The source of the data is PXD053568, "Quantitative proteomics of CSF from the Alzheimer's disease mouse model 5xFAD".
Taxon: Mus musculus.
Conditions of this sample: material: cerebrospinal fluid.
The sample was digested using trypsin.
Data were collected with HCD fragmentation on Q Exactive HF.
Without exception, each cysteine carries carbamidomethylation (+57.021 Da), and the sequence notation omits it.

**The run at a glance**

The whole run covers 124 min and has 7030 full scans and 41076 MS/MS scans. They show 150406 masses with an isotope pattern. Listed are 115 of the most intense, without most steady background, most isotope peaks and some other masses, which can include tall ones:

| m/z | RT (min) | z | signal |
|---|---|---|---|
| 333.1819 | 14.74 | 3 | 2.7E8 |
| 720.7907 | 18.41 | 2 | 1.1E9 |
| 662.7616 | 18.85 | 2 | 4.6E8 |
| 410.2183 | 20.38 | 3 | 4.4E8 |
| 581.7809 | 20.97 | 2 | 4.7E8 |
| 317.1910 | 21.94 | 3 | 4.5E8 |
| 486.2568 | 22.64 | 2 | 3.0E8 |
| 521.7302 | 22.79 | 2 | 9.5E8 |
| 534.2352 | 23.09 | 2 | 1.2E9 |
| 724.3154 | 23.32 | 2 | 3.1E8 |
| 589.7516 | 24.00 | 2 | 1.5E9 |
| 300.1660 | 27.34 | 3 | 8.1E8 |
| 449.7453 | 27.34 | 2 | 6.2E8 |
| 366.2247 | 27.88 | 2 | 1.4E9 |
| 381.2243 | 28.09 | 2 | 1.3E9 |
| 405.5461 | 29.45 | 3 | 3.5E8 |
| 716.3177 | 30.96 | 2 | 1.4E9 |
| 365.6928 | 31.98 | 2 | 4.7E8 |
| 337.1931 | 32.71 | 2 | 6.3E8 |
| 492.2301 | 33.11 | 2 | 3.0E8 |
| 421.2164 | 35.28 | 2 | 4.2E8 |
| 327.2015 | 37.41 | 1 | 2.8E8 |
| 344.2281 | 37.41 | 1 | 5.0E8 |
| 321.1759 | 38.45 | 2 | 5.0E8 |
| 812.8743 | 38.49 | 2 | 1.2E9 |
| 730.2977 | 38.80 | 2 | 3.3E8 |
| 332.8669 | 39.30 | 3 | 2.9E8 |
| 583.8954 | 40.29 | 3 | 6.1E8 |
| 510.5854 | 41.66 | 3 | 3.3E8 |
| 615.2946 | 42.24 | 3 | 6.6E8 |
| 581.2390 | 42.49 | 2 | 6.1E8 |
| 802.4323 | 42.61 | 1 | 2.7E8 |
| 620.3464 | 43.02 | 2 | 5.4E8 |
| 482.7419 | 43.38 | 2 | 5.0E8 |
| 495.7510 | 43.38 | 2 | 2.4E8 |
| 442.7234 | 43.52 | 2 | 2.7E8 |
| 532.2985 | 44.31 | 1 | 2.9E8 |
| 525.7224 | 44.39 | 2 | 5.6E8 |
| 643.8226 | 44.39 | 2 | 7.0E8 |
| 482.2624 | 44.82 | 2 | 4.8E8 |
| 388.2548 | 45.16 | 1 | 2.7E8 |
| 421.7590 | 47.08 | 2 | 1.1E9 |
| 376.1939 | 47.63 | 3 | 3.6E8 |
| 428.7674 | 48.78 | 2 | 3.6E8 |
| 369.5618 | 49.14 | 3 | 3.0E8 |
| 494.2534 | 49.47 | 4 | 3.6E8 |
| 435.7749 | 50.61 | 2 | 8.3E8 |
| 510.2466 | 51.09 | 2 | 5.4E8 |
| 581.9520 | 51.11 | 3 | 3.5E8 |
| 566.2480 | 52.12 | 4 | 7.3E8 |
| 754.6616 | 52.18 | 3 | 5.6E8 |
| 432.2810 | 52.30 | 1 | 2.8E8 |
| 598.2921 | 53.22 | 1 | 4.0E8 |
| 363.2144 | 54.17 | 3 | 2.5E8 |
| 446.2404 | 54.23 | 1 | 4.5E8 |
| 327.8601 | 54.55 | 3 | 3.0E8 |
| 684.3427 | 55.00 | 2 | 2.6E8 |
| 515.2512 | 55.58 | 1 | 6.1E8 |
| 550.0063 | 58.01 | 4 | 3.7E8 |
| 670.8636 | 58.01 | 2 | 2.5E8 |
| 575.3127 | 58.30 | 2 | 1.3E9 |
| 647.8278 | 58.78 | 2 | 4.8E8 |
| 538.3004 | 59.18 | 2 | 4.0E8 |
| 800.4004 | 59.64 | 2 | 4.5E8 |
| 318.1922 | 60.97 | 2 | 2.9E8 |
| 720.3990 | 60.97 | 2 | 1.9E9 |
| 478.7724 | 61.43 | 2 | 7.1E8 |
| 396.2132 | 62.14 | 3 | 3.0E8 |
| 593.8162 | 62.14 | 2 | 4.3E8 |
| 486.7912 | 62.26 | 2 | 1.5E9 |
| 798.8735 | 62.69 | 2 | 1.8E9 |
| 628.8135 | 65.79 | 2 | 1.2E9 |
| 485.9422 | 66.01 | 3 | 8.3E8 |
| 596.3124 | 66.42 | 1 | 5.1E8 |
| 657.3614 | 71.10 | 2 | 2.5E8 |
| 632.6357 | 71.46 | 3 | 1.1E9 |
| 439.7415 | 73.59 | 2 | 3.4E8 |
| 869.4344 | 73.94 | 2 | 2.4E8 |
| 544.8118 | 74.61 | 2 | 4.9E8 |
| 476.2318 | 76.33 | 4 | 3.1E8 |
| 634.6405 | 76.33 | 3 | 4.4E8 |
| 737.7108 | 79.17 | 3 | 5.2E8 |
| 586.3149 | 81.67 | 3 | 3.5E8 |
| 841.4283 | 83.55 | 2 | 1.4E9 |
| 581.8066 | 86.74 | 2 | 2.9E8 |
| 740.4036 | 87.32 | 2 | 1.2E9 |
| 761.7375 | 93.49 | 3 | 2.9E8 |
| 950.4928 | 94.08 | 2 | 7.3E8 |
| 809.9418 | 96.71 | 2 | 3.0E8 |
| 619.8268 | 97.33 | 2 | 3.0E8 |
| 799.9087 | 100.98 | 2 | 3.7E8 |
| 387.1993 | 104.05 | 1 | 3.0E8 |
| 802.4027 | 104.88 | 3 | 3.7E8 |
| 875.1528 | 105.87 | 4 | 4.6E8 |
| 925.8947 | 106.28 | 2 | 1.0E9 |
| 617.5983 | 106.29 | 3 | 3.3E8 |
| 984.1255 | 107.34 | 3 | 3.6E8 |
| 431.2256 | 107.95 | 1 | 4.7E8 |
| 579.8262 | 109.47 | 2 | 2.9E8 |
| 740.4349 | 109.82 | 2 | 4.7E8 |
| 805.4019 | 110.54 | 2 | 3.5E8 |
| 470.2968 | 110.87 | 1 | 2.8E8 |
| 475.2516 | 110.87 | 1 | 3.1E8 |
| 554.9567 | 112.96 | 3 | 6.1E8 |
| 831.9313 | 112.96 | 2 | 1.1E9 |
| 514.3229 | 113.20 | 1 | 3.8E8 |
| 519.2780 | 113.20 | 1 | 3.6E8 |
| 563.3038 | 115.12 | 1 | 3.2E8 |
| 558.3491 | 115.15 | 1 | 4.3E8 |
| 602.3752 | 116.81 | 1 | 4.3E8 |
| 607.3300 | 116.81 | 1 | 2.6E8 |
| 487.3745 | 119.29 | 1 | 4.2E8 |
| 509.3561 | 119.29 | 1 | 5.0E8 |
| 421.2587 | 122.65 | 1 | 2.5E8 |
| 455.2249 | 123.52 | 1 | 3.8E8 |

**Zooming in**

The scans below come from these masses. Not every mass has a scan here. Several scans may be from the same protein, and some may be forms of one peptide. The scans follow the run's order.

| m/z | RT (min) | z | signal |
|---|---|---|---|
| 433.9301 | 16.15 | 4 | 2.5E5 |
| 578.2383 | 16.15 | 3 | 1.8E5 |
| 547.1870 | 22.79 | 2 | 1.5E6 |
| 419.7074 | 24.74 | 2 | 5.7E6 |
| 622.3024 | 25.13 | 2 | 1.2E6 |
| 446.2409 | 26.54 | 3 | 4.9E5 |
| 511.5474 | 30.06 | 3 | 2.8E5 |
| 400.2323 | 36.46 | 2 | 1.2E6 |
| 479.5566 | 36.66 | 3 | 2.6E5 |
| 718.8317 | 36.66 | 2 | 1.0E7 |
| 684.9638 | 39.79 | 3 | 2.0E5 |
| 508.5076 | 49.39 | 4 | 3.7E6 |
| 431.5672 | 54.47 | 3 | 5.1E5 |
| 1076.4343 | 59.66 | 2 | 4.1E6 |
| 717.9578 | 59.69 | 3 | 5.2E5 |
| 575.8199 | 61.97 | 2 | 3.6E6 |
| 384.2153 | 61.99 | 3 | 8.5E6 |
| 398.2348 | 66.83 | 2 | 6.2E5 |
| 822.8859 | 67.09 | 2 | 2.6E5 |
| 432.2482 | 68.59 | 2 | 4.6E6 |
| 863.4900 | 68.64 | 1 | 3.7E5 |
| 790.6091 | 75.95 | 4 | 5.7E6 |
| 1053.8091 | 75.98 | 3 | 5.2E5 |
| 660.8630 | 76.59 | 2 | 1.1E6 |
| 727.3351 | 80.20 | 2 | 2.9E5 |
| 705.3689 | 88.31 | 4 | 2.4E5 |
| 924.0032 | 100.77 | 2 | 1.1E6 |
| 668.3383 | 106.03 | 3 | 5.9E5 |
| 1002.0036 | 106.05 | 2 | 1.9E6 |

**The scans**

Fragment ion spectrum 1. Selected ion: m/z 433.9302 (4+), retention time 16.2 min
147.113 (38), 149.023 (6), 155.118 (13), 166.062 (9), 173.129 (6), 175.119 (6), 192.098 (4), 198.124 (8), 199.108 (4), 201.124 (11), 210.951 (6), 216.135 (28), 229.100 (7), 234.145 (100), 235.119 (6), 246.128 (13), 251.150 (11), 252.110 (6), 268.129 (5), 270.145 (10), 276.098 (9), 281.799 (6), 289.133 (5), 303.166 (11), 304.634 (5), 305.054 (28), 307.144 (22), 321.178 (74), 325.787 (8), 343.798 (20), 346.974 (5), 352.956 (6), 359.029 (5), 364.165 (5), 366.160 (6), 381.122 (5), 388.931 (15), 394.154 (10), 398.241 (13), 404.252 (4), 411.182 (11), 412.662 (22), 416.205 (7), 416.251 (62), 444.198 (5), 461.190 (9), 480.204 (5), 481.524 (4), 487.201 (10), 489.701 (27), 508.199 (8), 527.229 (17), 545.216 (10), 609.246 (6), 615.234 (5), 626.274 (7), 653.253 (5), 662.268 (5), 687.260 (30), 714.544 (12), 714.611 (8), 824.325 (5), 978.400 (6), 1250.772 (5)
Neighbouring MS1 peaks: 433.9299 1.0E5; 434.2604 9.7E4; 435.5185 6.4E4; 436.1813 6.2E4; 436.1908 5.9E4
Peptide call: CLHNTEGPHCGYCK
Conf.: high, 99%
Source protein: Laminin subunit beta-2 (Lamb2, Q61292)
Peak labels: y1 147.113, a2 246.128, y2-H2O 289.133, b5-H2O 2+ 304.634, y2 307.144, internal-CGY 381.122, b3 411.182, y6 2+ 412.662, y7 2+ 461.190, y12 3+ 487.201, y8 2+ 489.701, b4-NH3 508.199, y4 527.229, y9-H2O 2+ 545.216, b5-NH3 609.246, internal-PHCGY 615.234, b5 626.274, y11-NH3 2+ 653.253, y5 687.260, y6 824.325, y8 978.400

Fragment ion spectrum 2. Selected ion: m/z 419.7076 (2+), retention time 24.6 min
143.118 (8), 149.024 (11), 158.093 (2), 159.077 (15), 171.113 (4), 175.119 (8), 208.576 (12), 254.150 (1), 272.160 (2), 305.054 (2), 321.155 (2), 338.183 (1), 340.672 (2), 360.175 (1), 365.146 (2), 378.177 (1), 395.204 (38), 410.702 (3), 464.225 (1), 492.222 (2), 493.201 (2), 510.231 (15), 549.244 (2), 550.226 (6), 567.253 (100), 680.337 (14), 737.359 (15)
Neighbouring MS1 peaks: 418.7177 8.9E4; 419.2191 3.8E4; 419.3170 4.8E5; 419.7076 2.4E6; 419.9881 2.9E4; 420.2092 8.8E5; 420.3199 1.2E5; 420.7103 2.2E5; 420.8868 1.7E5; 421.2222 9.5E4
Peptide call: TGIGN(deam)GYR
Conf.: high, 99%
Source protein: Plasminogen (Plg, P20918)
Peak labels: internal-GI-CO 143.118, y1-NH3 158.093, b2 159.077, internal-GI 171.113, y1 175.119, b3-H2O 254.150, b3 272.160, y2-NH3 321.155, y2 338.183, y6 2+ 340.672, y3-NH3 378.177, y3 395.204, precursor-H2O 2+ 410.702, y4-H2O 492.222, y4-NH3 493.201, y4 510.231, y5-NH3 550.226, y5 567.253, y6 680.337, y7 737.359

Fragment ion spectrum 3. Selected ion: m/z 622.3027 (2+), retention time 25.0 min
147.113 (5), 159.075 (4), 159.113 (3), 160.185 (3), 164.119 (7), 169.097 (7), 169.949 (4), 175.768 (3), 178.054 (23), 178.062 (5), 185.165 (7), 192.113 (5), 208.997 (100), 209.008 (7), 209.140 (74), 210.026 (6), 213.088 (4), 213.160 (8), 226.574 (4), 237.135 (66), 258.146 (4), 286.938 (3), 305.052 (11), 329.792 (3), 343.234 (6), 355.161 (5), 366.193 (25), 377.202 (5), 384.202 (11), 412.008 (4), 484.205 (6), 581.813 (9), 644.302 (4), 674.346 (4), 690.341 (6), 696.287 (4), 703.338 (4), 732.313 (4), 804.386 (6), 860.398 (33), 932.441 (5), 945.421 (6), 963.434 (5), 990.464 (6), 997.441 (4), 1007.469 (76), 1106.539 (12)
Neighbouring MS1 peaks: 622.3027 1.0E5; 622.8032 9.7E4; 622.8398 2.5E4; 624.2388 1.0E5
Peptide call: HVFPEQETEK
Conf.: high, 99%
Source protein: Proline-rich acidic protein 1 (Prap1, Q80XD8)
Peak labels: y1 147.113, a2 209.140, b2 237.135, y2-H2O 258.146, internal-PEQ 355.161, b3-H2O 366.193, y3 377.202, b3 384.202, internal-PEQE 484.205, y7 860.398, y8 1007.469, y9 1106.539

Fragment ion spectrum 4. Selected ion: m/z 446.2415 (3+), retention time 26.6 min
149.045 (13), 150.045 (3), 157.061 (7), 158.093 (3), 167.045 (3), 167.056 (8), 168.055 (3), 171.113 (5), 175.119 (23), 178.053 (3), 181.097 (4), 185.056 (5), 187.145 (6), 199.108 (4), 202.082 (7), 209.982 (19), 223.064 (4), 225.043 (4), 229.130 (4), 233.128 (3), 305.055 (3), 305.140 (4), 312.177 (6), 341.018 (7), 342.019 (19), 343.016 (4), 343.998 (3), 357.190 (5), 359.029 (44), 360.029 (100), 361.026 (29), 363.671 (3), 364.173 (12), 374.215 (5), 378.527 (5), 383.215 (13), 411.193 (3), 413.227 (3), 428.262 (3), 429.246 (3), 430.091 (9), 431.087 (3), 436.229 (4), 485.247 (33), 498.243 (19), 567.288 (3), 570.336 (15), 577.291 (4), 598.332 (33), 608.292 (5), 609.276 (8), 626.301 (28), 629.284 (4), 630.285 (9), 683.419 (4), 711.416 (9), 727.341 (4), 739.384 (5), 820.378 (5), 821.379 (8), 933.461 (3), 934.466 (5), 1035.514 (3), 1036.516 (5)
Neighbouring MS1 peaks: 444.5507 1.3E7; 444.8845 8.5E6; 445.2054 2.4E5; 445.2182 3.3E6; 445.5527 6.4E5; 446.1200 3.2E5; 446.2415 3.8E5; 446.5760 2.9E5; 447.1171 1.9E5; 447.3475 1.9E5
Peptide call: RAEQLLQDAHR
Conf.: high, 99%
Source protein: Laminin subunit beta-2 (Lamb2, Q61292)
Peak labels: y1-NH3 158.093, y1 175.119, y5-NH3 2+ 305.140, y2 312.177, b3 357.190, y3 383.215, b4 485.247, y4 498.243, a5 570.336, b5 598.332, y5-H2O 608.292, y5-NH3 609.276, y5 626.301, a6 683.419, b6 711.416, y6 739.384

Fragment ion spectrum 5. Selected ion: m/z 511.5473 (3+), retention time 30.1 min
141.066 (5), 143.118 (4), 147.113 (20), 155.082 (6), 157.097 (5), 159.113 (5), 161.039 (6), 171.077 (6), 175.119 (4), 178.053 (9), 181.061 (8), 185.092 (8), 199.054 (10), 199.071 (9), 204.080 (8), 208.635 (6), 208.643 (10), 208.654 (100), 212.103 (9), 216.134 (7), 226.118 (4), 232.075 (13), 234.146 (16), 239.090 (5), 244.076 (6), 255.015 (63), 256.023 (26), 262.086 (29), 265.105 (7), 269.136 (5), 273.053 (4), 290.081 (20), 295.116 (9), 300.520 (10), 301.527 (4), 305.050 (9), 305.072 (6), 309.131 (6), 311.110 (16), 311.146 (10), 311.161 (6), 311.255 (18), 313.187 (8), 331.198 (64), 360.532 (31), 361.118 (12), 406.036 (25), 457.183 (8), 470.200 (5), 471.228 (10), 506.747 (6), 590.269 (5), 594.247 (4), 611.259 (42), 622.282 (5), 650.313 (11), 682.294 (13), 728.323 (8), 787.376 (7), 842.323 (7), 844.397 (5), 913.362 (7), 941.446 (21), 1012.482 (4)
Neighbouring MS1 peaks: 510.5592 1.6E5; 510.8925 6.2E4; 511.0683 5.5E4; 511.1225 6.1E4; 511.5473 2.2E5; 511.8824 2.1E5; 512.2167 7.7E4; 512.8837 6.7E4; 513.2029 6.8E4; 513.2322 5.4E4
Peptide call: CEACAPGHFGDPSK
Conf.: high, 99%
Source protein: Laminin subunit beta-2 (Lamb2, Q61292)
Peak labels: y1 147.113, y3-H2O 2+ 157.097, y2-H2O 216.134, internal-APG 226.118, y2 234.146, a2 262.086, b2 290.081, y3-H2O 313.187, y3 331.198, b3 361.118, internal-HFGD 457.183, y9 2+ 471.228, y10 2+ 506.747, internal-PGHFGD 611.259, y12 2+ 622.282, y6 650.313, y7 787.376, y8 844.397, y9 941.446, y10 1012.482

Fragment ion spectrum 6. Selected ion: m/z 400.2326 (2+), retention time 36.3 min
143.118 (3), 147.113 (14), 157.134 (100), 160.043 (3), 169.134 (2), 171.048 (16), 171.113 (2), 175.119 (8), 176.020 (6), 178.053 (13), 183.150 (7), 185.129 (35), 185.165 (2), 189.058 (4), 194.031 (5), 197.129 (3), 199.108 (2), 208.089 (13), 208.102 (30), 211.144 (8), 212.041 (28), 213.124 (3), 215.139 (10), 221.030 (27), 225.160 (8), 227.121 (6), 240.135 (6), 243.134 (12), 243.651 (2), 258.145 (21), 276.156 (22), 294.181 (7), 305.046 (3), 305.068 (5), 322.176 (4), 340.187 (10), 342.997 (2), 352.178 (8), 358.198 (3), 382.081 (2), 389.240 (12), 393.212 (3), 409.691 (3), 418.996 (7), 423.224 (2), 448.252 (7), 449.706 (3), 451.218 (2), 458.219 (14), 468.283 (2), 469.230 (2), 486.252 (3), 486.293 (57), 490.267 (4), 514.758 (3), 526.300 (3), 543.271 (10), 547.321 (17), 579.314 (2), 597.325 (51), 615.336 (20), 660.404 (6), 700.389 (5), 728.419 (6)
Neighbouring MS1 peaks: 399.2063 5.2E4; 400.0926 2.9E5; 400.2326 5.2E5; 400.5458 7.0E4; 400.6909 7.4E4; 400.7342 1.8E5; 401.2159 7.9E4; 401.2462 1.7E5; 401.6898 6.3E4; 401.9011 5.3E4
Peptide call: ALEPLEK
Conf.: high, 99%
Source protein: Proline-rich acidic protein 1 (Prap1, Q80XD8)
Peak labels: y1 147.113, a2 157.134, internal-PL-CO 183.150, b2 185.129, internal-PL 211.144, internal-LE-CO 215.139, internal-LE 243.134, y4 2+ 243.651, y2-H2O 258.145, y2 276.156, internal-LEP-H2O 322.176, internal-LEP 340.187, y3 389.240, b4-H2O 393.212, y4-H2O 468.283, internal-EPLE 469.230, y4 486.293, y5-H2O 597.325, y5 615.336, y6 728.419

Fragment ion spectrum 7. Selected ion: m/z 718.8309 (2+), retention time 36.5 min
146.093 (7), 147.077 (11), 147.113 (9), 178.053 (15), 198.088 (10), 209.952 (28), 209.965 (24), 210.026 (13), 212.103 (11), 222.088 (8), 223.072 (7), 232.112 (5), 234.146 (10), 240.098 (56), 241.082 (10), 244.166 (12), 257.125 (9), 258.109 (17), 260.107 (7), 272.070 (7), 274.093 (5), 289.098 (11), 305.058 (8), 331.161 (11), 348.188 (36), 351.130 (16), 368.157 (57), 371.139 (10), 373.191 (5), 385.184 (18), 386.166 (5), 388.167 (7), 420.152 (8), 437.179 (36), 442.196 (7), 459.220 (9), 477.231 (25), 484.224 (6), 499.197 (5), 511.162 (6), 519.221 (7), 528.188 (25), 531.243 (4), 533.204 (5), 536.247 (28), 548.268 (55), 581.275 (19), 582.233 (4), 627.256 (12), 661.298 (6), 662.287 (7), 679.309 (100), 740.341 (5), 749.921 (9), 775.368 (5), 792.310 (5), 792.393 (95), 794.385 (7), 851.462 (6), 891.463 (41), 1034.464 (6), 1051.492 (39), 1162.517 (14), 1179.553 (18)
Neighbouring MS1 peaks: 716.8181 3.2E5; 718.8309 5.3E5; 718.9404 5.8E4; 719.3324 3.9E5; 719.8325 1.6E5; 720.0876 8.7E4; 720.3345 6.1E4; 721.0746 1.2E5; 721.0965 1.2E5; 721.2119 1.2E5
Peptide call: EQQCVIMAENSK
Conf.: high, 99%
Source protein: Plasminogen (Plg, P20918)
Peak labels: y1 147.113, internal-CV-CO 232.112, y2 234.146, b2-H2O 240.098, b2-NH3 241.082, internal-QQ 257.125, b2 258.109, internal-CV 260.107, internal-QC 289.098, y3-NH3 331.161, y3 348.188, b3-H2O 368.157, internal-CVI 373.191, b3 386.166, internal-QCV 388.167, y4-H2O 459.220, y4 477.231, b4-H2O 528.188, y5-NH3 531.243, y5 548.268, y10-H2O 2+ 581.275, b5-H2O 627.256, y6-H2O 661.298, y6-NH3 662.287, y6 679.309, b6-H2O 740.341, y7-NH3 775.368, y7 792.393, y8 891.463, y9-NH3 1034.464, y9 1051.492, y10-NH3 1162.517, y10 1179.553

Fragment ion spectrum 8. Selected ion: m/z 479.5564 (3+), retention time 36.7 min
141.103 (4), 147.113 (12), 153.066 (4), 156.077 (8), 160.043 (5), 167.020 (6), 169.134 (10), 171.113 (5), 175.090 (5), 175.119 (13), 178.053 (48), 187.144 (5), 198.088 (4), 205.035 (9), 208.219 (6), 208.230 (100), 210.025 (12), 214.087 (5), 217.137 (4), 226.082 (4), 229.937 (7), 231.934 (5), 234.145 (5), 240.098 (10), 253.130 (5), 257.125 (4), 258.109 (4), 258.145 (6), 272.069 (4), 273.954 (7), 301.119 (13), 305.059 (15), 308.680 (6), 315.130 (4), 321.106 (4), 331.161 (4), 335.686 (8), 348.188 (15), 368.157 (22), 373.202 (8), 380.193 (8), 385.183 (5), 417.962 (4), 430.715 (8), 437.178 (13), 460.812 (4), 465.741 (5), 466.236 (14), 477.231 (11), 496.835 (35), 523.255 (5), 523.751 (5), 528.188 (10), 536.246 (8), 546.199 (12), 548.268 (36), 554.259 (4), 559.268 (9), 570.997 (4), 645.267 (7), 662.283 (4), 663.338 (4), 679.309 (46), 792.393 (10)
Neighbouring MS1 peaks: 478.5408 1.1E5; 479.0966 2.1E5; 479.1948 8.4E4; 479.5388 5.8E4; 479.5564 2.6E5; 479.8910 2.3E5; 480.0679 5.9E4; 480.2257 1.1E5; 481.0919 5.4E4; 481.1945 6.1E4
The same neutral mass as scan 7, at another charge and at about the same time. Shared peaks include that scan's b2, y1, y2, y3, y4, y5, y6 and y7.
Peptide call: EQQCVIMAENSK
Conf.: high, 99%
Source protein: Plasminogen (Plg, P20918)
Peak labels: y1 147.113, y2 234.145, b2-H2O 240.098, b2 258.109, internal-AEN 315.130, y3-NH3 331.161, y3 348.188, b3-H2O 368.157, y4 477.231, b4-H2O 528.188, b4 546.199, y5 548.268, b5 645.267, y6-NH3 662.283, y6 679.309, y7 792.393

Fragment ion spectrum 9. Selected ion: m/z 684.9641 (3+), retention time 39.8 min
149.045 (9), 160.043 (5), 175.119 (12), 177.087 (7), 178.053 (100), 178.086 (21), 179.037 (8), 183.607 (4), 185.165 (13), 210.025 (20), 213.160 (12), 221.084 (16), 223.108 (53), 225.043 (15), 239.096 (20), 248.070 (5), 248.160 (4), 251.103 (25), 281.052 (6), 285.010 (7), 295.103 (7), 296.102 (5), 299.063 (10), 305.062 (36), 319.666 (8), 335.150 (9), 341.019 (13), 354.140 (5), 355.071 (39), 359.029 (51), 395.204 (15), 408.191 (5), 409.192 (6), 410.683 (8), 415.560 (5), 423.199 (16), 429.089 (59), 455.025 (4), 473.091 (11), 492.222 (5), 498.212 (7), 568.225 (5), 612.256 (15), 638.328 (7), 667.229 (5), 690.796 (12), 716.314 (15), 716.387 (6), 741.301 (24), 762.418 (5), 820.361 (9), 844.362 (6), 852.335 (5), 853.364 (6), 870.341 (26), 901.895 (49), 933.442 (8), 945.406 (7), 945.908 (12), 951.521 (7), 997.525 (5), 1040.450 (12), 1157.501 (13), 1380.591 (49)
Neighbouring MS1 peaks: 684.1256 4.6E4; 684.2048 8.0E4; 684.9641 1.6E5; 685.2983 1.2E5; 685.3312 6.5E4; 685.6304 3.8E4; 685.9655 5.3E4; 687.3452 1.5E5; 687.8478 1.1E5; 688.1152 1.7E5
Peptide call: YSPSTHPNEGLEENYCR
Conf.: high, 99%
Source protein: Plasminogen (Plg, P20918)
Peak labels: y1 175.119, a2 223.108, b2 251.103, y2 335.150, internal-PSTH 423.199, y7 2+ 492.222, y3 498.212, y4 612.256, y11 2+ 690.796, y5 741.301, y14-H2O 2+ 844.362, y6-H2O 852.335, y14 2+ 853.364, y6 870.341, y15 2+ 901.895, y16 2+ 945.406, y16 2+ 13C 945.908, y8 1040.450, y11 1380.591

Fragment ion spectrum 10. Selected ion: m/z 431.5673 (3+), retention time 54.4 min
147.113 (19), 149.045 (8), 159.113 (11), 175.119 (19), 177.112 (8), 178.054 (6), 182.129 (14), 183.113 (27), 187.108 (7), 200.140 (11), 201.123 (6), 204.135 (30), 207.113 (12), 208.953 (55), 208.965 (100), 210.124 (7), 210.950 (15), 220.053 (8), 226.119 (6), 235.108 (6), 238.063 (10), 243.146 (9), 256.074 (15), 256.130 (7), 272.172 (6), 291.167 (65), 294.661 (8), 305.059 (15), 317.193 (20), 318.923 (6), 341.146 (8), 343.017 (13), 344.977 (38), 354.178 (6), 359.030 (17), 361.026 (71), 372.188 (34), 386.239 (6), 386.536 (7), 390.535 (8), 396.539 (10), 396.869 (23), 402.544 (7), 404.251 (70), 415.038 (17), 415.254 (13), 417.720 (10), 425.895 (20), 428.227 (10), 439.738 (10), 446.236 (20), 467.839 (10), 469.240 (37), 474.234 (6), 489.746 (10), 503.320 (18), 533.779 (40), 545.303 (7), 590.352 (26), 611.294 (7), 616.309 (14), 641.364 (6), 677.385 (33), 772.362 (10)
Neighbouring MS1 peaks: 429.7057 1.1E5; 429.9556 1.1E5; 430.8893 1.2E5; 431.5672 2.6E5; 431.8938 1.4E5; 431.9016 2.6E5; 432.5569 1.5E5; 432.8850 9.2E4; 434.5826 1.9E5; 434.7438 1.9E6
Peptide call: KNEPFSSVLSGK
Conf.: high, 99%
Source protein: Complement factor H-related 1 (Cfhr1, Q61406)
Peak labels: y1 147.113, y2-NH3 187.108, y2 204.135, b2-NH3 226.119, b2 243.146, y3 291.167, internal-NEP 341.146, b3-H2O 354.178, b3 372.188, y4-H2O 386.239, y4 404.251, precursor-NH3 3+ 425.895, b4 469.240, y5 503.320, y6 590.352, b5 616.309, y7 677.385, b7-H2O 772.362

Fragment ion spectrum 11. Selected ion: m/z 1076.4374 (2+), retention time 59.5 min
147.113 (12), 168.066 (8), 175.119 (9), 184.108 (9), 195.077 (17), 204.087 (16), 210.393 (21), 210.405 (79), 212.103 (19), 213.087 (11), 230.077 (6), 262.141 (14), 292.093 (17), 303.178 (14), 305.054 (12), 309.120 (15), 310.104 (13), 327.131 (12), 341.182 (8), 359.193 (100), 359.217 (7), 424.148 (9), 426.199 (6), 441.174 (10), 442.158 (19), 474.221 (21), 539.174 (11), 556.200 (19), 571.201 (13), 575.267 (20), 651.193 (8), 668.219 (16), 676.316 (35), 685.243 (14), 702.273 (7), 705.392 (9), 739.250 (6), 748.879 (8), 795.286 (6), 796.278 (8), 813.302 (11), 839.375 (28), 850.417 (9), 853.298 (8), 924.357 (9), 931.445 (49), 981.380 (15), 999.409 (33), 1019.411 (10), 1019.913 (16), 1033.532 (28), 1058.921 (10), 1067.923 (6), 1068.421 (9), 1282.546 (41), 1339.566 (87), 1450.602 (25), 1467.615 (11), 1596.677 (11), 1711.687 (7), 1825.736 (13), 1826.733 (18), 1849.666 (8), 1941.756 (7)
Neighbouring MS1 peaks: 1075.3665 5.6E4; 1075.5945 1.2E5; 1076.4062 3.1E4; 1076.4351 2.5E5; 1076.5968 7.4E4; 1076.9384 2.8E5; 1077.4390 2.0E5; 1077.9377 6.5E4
Peptide call: NPDNDEQGPWCYTTDPDK
Conf.: high, 99%
Source protein: Plasminogen (Plg, P20918)
Peak labels: y1 147.113, a2 184.108, b2-NH3 195.077, b2 212.103, internal-PD 213.087, internal-DN 230.077, y2 262.141, b3-H2O 309.120, b3-NH3 310.104, b3 327.131, y3-H2O 341.182, y3 359.193, b4-NH3 424.148, b4 441.174, internal-PDND 442.158, y4 474.221, b5-NH3 539.174, b5 556.200, internal-PDNDE 571.201, y5 575.267, b6-NH3 668.219, y6 676.316, b6 685.243, b7-H2O 795.286, b7-NH3 796.278, b7 813.302, y7 839.375, b8-NH3 853.298, y8 999.409, y17 2+ 1019.411, y17 2+ 13C 1019.913, precursor-NH3 2+ 1067.923, precursor-NH3 2+ 13C 1068.421, y10 1282.546, y11 1339.566, y12-NH3 1450.602, y12 1467.615, y13 1596.677, y14 1711.687, y15 1825.736, y15 13C 1826.733

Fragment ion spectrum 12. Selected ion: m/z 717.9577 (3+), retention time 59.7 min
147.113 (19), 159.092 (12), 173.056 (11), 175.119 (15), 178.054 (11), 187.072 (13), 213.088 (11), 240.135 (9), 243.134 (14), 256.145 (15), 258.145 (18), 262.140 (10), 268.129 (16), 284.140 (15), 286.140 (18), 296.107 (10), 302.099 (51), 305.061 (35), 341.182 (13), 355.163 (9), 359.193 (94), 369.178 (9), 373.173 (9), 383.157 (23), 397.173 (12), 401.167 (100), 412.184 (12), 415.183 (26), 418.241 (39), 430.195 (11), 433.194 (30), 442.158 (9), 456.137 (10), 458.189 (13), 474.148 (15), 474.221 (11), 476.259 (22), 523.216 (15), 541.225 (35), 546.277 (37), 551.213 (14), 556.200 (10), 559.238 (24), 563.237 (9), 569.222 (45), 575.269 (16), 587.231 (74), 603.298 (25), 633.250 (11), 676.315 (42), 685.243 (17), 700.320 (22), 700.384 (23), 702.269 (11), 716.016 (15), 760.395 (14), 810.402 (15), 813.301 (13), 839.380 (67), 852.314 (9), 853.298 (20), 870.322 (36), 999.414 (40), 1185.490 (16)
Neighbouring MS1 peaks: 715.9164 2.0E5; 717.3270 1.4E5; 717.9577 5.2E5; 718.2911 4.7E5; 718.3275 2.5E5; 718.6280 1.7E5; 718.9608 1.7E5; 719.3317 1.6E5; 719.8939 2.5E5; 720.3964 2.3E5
Same neutral mass as scan 11, in a different charge state and at about the same time. Recurring here: scan 11's y1, y2, y3, y4, y5, y6, y7 and y8.
Peptide call: NPDNDEQGPWCYTTDPDK
Conf.: high, 99%
Source protein: Plasminogen (Plg, P20918)
Peak labels: y1 147.113, imm W 159.092, y2 262.140, y3-H2O 341.182, y3 359.193, internal-EQGP 412.184, internal-TTDP 415.183, internal-PDND 442.158, internal-DNDE 474.148, y4 474.221, b5 556.200, y5 575.269, y6 676.315, b6 685.243, b7 813.301, y7 839.380, b8-H2O 852.314, b8-NH3 853.298, b8 870.322, y8 999.414, y9 1185.490

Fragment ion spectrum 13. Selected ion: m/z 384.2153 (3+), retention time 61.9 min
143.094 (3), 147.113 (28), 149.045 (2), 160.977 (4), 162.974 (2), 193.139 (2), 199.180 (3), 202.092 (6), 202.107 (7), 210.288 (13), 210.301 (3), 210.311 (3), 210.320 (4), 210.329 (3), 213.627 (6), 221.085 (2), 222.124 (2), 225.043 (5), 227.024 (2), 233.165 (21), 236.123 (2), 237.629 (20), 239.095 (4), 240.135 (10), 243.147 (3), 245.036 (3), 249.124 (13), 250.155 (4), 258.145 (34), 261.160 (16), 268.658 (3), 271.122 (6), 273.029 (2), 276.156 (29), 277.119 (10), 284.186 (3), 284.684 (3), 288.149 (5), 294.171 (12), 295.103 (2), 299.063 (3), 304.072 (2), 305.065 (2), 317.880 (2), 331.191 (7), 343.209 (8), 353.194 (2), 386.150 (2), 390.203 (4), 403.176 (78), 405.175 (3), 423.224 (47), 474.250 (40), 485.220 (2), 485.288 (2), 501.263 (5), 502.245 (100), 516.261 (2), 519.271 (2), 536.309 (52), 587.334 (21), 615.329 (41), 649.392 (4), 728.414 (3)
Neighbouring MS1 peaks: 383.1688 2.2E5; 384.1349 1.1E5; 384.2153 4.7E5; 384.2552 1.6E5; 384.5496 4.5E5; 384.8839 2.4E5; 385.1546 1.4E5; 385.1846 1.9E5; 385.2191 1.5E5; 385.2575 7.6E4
Peptide call: MRDVILFEK
Conf.: high, 99%
Source protein: Plasminogen (Plg, P20918)
Peak labels: y1 147.113, b3 2+ 202.092, internal-LF-CO 233.165, internal-FE-CO 249.124, y2-H2O 258.145, internal-LF 261.160, y4 2+ 268.658, b2-NH3 271.122, y2 276.156, internal-FE 277.119, b2 288.149, b3-NH3 386.150, internal-LFE 390.203, b3 403.176, y3 423.224, a4 474.250, b4-NH3 485.220, b4 502.245, y4 536.309, a5 587.334, b5 615.329, y5 649.392, b6 728.414

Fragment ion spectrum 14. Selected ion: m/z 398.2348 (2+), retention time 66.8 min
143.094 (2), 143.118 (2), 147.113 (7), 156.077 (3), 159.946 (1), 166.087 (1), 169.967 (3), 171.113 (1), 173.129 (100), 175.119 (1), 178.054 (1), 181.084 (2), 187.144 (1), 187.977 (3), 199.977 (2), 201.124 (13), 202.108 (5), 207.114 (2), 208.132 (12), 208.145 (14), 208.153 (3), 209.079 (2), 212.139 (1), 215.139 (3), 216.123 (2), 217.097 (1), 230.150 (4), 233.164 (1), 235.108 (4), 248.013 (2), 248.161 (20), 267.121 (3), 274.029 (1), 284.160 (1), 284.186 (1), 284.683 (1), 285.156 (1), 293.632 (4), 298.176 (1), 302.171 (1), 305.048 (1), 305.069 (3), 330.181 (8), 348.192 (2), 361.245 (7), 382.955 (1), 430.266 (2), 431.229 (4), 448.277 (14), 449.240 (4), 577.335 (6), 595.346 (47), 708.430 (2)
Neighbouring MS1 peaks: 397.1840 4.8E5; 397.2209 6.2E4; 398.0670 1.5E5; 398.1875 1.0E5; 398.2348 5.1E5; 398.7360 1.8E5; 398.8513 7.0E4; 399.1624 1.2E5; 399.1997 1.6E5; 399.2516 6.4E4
Peptide call: SLFSLTK
Conf.: high, 99%
Source protein: Plasminogen (Plg, P20918)
Peak labels: y1 147.113, a2 173.129, internal-LT-CO 187.144, b2 201.124, internal-FS-CO 207.114, internal-LT 215.139, internal-FS-H2O 217.097, y2-H2O 230.150, internal-FS 235.108, y2 248.161, internal-SLT-H2O 284.160, y5 2+ 298.176, internal-SLT 302.171, b3-H2O 330.181, b3 348.192, y3 361.245, y4-H2O 430.266, y4 448.277, internal-FSLT 449.240, y5-H2O 577.335, y5 595.346, y6 708.430

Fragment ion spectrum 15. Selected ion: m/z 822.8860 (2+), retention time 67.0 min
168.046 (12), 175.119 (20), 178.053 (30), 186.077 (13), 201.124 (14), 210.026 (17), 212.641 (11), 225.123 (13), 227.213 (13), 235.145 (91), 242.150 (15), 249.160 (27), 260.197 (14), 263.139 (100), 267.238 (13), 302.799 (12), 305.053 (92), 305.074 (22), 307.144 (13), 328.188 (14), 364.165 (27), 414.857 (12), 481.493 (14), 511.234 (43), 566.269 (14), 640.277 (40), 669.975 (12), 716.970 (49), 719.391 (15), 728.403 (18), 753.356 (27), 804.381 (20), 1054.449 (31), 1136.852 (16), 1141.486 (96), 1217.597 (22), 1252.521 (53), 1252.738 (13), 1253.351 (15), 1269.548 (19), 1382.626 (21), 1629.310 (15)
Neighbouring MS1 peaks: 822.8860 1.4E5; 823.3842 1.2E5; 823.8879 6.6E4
Peptide call: VYIQSGEDIEFGCK
Conf.: high, 99%
Source protein: Complement factor H-related 1 (Cfhr1, Q61406)
Peak labels: a2 235.145, internal-IQ 242.150, b2 263.139, y2 307.144, y3 364.165, y4 511.234, y5 640.277, y6 753.356, y9 1054.449, y10 1141.486, y11-NH3 1252.521, y11 1269.548, y12 1382.626

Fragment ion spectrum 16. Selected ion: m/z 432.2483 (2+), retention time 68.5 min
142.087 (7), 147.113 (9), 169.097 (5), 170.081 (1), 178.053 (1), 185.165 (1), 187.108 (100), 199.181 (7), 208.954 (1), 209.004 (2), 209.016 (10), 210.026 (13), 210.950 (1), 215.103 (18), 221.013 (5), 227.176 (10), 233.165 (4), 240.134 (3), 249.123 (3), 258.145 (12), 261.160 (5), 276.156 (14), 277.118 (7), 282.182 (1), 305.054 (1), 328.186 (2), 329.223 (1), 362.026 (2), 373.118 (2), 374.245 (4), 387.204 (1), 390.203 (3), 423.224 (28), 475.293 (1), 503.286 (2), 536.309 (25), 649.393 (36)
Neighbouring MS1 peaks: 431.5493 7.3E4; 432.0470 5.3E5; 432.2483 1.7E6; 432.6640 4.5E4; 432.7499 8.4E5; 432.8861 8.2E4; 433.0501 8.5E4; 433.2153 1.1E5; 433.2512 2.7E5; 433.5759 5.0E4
Relative to scan 13, the neutral mass is about 287.14 Da lighter. The peaks in common include scan 13's y1, y2, y3, y4 and y5. Shifted by that mass: that scan's b4 to 215.103 (b2 here), b5 to 328.186 (b3 here).
Peptide call: DVILFEK
Conf.: high, 98%
Source protein: Plasminogen (Plg, P20918)
Peak labels: y1 147.113, a2 187.108, internal-IL-CO 199.181, b2 215.103, internal-IL 227.176, internal-LF-CO 233.165, internal-FE-CO 249.123, y2-H2O 258.145, internal-LF 261.160, y2 276.156, internal-FE 277.118, b3 328.186, internal-ILF 374.245, internal-LFE 390.203, y3 423.224, internal-ILFE 503.286, y4 536.309, y5 649.393

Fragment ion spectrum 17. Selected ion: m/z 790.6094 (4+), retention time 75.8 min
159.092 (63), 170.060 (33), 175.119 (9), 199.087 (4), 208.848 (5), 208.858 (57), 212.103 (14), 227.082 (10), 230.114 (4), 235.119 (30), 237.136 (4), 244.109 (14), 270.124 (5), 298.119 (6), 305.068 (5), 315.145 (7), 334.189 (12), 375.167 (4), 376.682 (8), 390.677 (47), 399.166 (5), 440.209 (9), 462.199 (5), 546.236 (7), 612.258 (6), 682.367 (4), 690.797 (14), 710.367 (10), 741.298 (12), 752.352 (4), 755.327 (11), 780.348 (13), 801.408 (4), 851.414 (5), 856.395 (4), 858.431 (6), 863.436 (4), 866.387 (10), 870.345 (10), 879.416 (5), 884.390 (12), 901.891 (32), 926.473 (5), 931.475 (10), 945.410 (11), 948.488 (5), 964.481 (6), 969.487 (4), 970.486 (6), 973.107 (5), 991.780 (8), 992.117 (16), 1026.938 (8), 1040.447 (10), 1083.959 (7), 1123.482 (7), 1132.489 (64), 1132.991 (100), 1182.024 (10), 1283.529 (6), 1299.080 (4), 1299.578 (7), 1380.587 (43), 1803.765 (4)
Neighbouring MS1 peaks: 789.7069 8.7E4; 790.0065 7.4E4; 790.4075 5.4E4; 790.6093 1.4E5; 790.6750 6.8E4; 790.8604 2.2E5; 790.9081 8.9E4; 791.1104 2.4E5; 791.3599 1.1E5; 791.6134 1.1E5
Against scan 9, this peptide measures about 1106.54 Da heavier. Shared peaks include scan 9's y4, y5, y6, y8, y11, y11 2+, y15 2+ and y16 2+.
Peptide call: WGATFPHVPNYSPSTHPNEGLEENYCR
Conf.: high, 99%
Source protein: Plasminogen (Plg, P20918)
Peak labels: imm W 159.092, y1 175.119, internal-PN 212.103, internal-GAT 230.114, internal-PH 235.119, internal-HV 237.136, b2 244.109, y4-NH3 2+ 298.119, b3 315.145, internal-PHV 334.189, internal-PNY 375.167, internal-PNYS 462.199, y4 612.258, y11 2+ 690.797, y5 741.298, y19 3+ 755.327, y22 3+ 866.387, y6 870.345, y15 2+ 901.891, y16 2+ 945.410, y26 3+ 991.780, y26 3+ 13C 992.117, y17 2+ 1026.938, y8 1040.447, y18 2+ 1083.959, y19-H2O 2+ 1123.482, y19 2+ 1132.489, y19 2+ 13C 1132.991, y20 2+ 1182.024, y10 1283.529, y22 2+ 1299.080, y22 2+ 13C 1299.578, y11 1380.587

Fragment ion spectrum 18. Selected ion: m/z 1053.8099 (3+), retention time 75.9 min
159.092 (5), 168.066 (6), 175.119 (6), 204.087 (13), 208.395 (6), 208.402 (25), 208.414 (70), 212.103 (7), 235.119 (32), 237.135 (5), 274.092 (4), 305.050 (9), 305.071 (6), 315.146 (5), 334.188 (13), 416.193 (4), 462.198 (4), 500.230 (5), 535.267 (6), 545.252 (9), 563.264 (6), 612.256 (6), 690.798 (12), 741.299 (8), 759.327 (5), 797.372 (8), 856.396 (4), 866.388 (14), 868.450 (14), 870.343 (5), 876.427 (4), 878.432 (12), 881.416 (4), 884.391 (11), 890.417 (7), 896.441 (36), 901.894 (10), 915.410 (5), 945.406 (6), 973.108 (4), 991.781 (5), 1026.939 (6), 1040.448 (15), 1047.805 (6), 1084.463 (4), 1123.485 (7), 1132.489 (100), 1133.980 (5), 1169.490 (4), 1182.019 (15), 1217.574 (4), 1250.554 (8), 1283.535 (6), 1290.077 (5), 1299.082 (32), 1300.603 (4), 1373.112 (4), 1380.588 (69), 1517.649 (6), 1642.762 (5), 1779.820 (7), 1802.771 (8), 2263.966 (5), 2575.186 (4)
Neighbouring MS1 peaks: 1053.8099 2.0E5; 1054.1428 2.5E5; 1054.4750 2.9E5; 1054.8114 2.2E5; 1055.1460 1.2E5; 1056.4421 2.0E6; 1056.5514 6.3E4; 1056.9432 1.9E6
The same neutral mass as scan 17, in a different charge state and at about the same time. The peaks in common include that scan's y11 2+, y15 2+, y16 2+, y17 2+, y19 2+, y20 2+, y22 2+ and y26 3+.
Peptide call: WGATFPHVPNYSPSTHPNEGLEENYCR
Conf.: high, 99%
Source protein: Plasminogen (Plg, P20918)
Peak labels: imm W 159.092, y1 175.119, internal-PN 212.103, internal-PH 235.119, internal-HV 237.135, b3 315.146, internal-PHV 334.188, b4 416.193, internal-PNYS 462.198, a5 535.267, b5-H2O 545.252, b5 563.264, y4 612.256, y11 2+ 690.798, y5 741.299, y12 2+ 759.327, b7 797.372, a8 868.450, y6 870.343, b8-H2O 878.432, b16-H2O 2+ 881.416, b16 2+ 890.417, b8 896.441, y15 2+ 901.894, y16 2+ 945.406, y26 3+ 991.781, y17 2+ 1026.939, y8 1040.448, precursor-H2O 3+ 1047.805, y19-H2O 2+ 1123.485, y19 2+ 1132.489, y9 1169.490, y20 2+ 1182.019, y21 2+ 1250.554, y10 1283.535, y22-H2O 2+ 1290.077, y22 2+ 1299.082, y11 1380.588, y12 1517.649, b15 1642.762, b16 1779.820, y15 1802.771, y19 2263.966

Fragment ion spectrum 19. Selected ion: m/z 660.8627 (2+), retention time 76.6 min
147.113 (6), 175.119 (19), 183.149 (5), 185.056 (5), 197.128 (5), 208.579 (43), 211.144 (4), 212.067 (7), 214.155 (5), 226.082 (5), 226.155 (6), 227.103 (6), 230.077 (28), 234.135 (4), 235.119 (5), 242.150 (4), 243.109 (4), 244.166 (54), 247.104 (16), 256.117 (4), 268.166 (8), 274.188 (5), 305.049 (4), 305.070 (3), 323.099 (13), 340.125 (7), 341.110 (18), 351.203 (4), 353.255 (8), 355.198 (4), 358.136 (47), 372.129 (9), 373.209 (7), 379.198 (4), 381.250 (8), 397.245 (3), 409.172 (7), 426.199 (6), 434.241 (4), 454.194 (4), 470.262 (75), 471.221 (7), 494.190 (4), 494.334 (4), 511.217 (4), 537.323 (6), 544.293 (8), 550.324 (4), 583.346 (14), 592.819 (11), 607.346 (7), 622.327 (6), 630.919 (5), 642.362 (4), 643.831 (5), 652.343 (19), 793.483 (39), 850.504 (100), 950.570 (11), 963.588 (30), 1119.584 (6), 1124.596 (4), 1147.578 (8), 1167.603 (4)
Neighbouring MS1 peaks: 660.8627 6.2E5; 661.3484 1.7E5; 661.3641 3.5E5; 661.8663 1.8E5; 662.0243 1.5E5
Peptide call: DNQLGPLLPEPK
Conf.: high, 99%
Source protein: Proline-rich acidic protein 1 (Prap1, Q80XD8)
Peak labels: y1 147.113, internal-PL-CO 183.149, internal-PL 211.144, b2-H2O 212.067, internal-QL-CO 214.155, y2-H2O 226.155, internal-PE 227.103, b2 230.077, internal-QL 242.150, internal-NQ 243.109, y2 244.166, internal-LGP 268.166, b3-H2O 340.125, b3-NH3 341.110, y3-H2O 355.198, b3 358.136, y3 373.209, internal-LGPL 381.250, y7 2+ 397.245, b4-NH3 454.194, y4 470.262, b4 471.221, b5-NH3 511.217, y10-H2O 2+ 537.323, internal-PLLPE 550.324, y5 583.346, precursor-NH3 2+ 652.343, y7 793.483, y8 850.504, y9 963.588

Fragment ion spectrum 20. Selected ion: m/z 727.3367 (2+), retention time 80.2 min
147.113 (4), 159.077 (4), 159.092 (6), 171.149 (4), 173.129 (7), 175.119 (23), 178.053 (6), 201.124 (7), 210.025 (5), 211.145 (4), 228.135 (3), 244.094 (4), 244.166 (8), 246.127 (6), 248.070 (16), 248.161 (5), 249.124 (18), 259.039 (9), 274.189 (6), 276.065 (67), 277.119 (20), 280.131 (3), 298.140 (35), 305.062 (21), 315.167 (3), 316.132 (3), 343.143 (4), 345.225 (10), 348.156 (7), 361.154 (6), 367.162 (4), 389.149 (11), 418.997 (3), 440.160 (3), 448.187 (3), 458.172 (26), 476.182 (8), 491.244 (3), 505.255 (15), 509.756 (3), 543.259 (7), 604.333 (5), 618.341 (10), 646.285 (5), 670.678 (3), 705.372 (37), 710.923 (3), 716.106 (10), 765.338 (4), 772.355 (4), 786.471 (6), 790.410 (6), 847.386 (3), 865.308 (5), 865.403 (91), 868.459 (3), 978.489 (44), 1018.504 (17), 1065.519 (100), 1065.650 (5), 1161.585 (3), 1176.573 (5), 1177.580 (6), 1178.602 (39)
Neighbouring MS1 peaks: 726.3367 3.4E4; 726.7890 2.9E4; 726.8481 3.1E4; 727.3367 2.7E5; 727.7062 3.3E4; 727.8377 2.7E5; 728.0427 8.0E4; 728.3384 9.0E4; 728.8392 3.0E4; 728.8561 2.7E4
Peptide call: DCLSLCSLCAVR
Conf.: high, 99%
Source protein: Proenkephalin-B (Pdyn, O35852)
Peak labels: internal-LS-CO 173.129, y1 175.119, internal-LS 201.124, a2 248.070, y2 274.189, b2 276.065, y3 345.225, a3 361.154, b3 389.149, a4 448.187, b4-H2O 458.172, b4 476.182, y4 505.255, y5 618.341, y6 705.372, y7-H2O 847.386, y7 865.403, y8 978.489, y9 1065.519, y10-NH3 1161.585, y10 1178.602

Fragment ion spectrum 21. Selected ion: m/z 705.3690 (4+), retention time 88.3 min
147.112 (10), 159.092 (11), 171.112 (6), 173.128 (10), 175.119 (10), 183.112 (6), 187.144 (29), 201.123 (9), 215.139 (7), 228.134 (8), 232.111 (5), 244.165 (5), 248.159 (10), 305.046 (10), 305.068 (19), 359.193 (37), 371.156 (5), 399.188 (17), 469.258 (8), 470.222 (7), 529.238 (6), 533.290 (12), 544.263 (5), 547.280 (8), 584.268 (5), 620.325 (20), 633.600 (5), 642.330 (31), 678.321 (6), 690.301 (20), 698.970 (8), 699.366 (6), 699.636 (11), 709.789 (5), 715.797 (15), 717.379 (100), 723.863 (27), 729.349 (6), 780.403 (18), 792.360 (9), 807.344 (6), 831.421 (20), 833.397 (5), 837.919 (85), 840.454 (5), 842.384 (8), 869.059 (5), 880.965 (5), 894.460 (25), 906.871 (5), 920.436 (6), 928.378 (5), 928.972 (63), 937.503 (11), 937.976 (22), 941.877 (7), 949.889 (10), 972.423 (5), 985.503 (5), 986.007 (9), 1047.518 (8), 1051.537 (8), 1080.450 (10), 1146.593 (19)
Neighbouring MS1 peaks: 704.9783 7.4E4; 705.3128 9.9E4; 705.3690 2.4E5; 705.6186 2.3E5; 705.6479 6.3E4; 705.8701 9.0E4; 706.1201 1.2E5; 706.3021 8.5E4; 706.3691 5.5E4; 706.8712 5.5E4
Peptide call: RNMAASTTITVHYLDLSLNPSGEVTK
Conf.: high, 99%
Source protein: CD166 antigen (Alcam, Q61490)
Peak labels: y1 147.112, internal-TV-CO 173.128, internal-TV-H2O 183.112, internal-TI-CO 187.144, internal-TV 201.123, internal-TI 215.139, internal-LN 228.134, y2 248.159, y7 2+ 359.193, internal-PSGE 371.156, internal-PSGEV 470.222, internal-HYLD 529.238, y5 533.290, b5 544.263, y6 620.325, b12 2+ 642.330, y7-H2O 699.366, y7 717.379, b13 2+ 723.863, b14 2+ 780.403, y8 831.421, b8 833.397, b15 2+ 837.919, b16 2+ 894.460, b17-H2O 2+ 928.972, b17 2+ 937.976, b18-H2O 2+ 985.503, b18-NH3 2+ 986.007, b10 1047.518, b19 2+ 1051.537, b11 1146.593

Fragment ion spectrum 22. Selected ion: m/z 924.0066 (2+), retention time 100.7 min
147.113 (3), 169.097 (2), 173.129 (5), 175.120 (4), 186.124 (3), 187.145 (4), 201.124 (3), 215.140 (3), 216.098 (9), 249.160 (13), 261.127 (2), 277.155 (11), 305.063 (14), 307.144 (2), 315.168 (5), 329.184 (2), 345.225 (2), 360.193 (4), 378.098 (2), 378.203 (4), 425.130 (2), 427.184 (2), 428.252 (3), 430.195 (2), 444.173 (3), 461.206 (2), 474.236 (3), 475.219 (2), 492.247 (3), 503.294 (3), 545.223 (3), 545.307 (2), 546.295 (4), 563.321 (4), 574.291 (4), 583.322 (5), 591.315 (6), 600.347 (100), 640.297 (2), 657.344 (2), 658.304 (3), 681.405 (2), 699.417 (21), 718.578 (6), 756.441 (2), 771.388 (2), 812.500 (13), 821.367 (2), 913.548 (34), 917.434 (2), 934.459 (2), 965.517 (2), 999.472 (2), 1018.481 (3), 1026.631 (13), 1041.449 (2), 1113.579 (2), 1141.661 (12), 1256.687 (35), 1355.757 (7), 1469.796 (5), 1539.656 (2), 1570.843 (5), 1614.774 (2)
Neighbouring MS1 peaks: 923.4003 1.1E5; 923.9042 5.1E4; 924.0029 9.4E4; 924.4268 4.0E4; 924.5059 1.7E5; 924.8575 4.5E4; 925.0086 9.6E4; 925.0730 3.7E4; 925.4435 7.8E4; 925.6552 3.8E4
Peptide call: ALSYRDEVTPATVVVAR
Conf.: fairly high, 90%
Source protein: Abnormal spindle-like microcephaly-associated protein homolog (Aspm, Q8CJ27)
Peak labels: y1 175.120, y3 345.225, y8 812.500, y9 913.548, b8-NH3 917.434, b8 934.459, b9-NH3 1018.481, y11 1141.661, y12 1256.687

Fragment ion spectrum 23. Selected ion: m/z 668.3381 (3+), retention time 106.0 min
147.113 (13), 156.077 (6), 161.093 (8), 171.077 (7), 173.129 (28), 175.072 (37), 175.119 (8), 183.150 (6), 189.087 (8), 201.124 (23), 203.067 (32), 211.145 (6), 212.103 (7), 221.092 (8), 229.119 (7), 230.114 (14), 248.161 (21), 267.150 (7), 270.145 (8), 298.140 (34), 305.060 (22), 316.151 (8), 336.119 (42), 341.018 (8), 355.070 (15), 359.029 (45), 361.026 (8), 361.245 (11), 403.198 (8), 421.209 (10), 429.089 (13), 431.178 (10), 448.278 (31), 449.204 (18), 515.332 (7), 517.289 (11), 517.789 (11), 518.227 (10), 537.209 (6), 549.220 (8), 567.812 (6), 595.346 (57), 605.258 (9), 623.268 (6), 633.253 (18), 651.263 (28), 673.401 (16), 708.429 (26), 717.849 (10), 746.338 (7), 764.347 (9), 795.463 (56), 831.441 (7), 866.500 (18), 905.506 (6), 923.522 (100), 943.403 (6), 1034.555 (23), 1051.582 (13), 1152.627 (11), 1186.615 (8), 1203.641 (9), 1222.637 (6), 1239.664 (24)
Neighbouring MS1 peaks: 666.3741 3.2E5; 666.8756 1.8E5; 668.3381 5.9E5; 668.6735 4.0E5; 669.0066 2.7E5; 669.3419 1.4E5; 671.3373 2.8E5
Compared with scan 14, the neutral mass is about 1207.54 Da heavier. The peaks in common include scan 14's y1, y2, y3, y4, y5 and y6.
Peptide call: DSLDGYISTQGASLFSLTK
Conf.: high, 99%
Source protein: Plasminogen (Plg, P20918)
Peak labels: y1 147.113, internal-ST-CO 161.093, internal-ST-H2O 171.077, internal-SL-CO 173.129, a2 175.072, internal-ST 189.087, internal-SL 201.124, b2 203.067, internal-TQ-H2O 212.103, internal-GY 221.092, internal-LD 229.119, internal-TQ 230.114, y2 248.161, b3-H2O 298.140, b3 316.151, internal-DGY 336.119, y3 361.245, internal-GYIS 421.209, b4 431.178, y4 448.278, internal-LDGY 449.204, y10-H2O 2+ 517.289, y10-H2O 2+ 13C 517.789, y11-H2O 2+ 567.812, y5 595.346, a6 623.268, b6-H2O 633.253, b6 651.263, y6 708.429, b7-H2O 746.338, b7 764.347, y7 795.463, y8 866.500, y9-H2O 905.506, y9 923.522, y10-NH3 1034.555, y10 1051.582, y11 1152.627, y12-NH3 1222.637, y12 1239.664

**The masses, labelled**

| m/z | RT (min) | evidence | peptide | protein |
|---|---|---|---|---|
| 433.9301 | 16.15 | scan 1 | CLHNTEGPHCGYCK | Lamb2 |
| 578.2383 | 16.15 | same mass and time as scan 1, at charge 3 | CLHNTEGPHCGYCK | Lamb2 |
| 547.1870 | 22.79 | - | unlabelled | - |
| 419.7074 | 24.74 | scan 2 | TGIGN(deam)GYR | Plg |
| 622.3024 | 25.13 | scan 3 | HVFPEQETEK | Prap1 |
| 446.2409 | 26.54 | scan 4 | RAEQLLQDAHR | Lamb2 |
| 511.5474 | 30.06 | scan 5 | CEACAPGHFGDPSK | Lamb2 |
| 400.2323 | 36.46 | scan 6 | ALEPLEK | Prap1 |
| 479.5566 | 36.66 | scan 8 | EQQCVIMAENSK | Plg |
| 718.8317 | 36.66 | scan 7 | EQQCVIMAENSK | Plg |
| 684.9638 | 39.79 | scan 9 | YSPSTHPNEGLEENYCR | Plg |
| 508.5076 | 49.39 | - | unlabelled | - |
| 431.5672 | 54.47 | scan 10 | KNEPFSSVLSGK | Cfhr1 |
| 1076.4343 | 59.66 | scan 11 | NPDNDEQGPWCYTTDPDK | Plg |
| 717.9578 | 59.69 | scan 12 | NPDNDEQGPWCYTTDPDK | Plg |
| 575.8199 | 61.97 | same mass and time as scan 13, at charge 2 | MRDVILFEK | Plg |
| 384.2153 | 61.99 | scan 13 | MRDVILFEK | Plg |
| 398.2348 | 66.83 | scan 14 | SLFSLTK | Plg |
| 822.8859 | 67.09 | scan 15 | VYIQSGEDIEFGCK | Cfhr1 |
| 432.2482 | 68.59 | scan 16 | DVILFEK | Plg |
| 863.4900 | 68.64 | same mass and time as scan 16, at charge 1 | DVILFEK | Plg |
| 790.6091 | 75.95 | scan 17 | WGATFPHVPNYSPSTHPNEGLEENYCR | Plg |
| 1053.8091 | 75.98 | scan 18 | WGATFPHVPNYSPSTHPNEGLEENYCR | Plg |
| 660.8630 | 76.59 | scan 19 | DNQLGPLLPEPK | Prap1 |
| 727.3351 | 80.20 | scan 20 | DCLSLCSLCAVR | Pdyn |
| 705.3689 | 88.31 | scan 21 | RNMAASTTITVHYLDLSLNPSGEVTK | Alcam |
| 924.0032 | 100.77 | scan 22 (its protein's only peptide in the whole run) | ALSYRDEVTPATVVVAR | Aspm (rests on one peptide) |
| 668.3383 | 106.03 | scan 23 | DSLDGYISTQGASLFSLTK | Plg |
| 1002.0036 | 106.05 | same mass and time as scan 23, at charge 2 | DSLDGYISTQGASLFSLTK | Plg |

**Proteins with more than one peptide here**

- Scans 1, 4 and 5: 3 peptides of Laminin subunit beta-2 (Lamb2, Q61292). These scans cover residues 966-979, 1011-1024 and 1583-1593 of its 1799 residues.
- Scans 2, 7, 8, 9, 11, 12, 13, 14, 16, 17, 18 and 23: 9 peptides of Plasminogen (Plg, P20918). These scans cover residues 20-38, 70-81, 88-96, 105-112 and 127-171 of its 812 residues.
- Scans 3, 6 and 19: 3 peptides of Proline-rich acidic protein 1 (Prap1, Q80XD8). These scans cover residues 34-43 and 49-67 of its 149 residues.
- Scans 10 and 15: 2 peptides of Complement factor H-related 1 (Cfhr1, Q61406). These scans cover residues 43-54 and 295-308 of its 343 residues.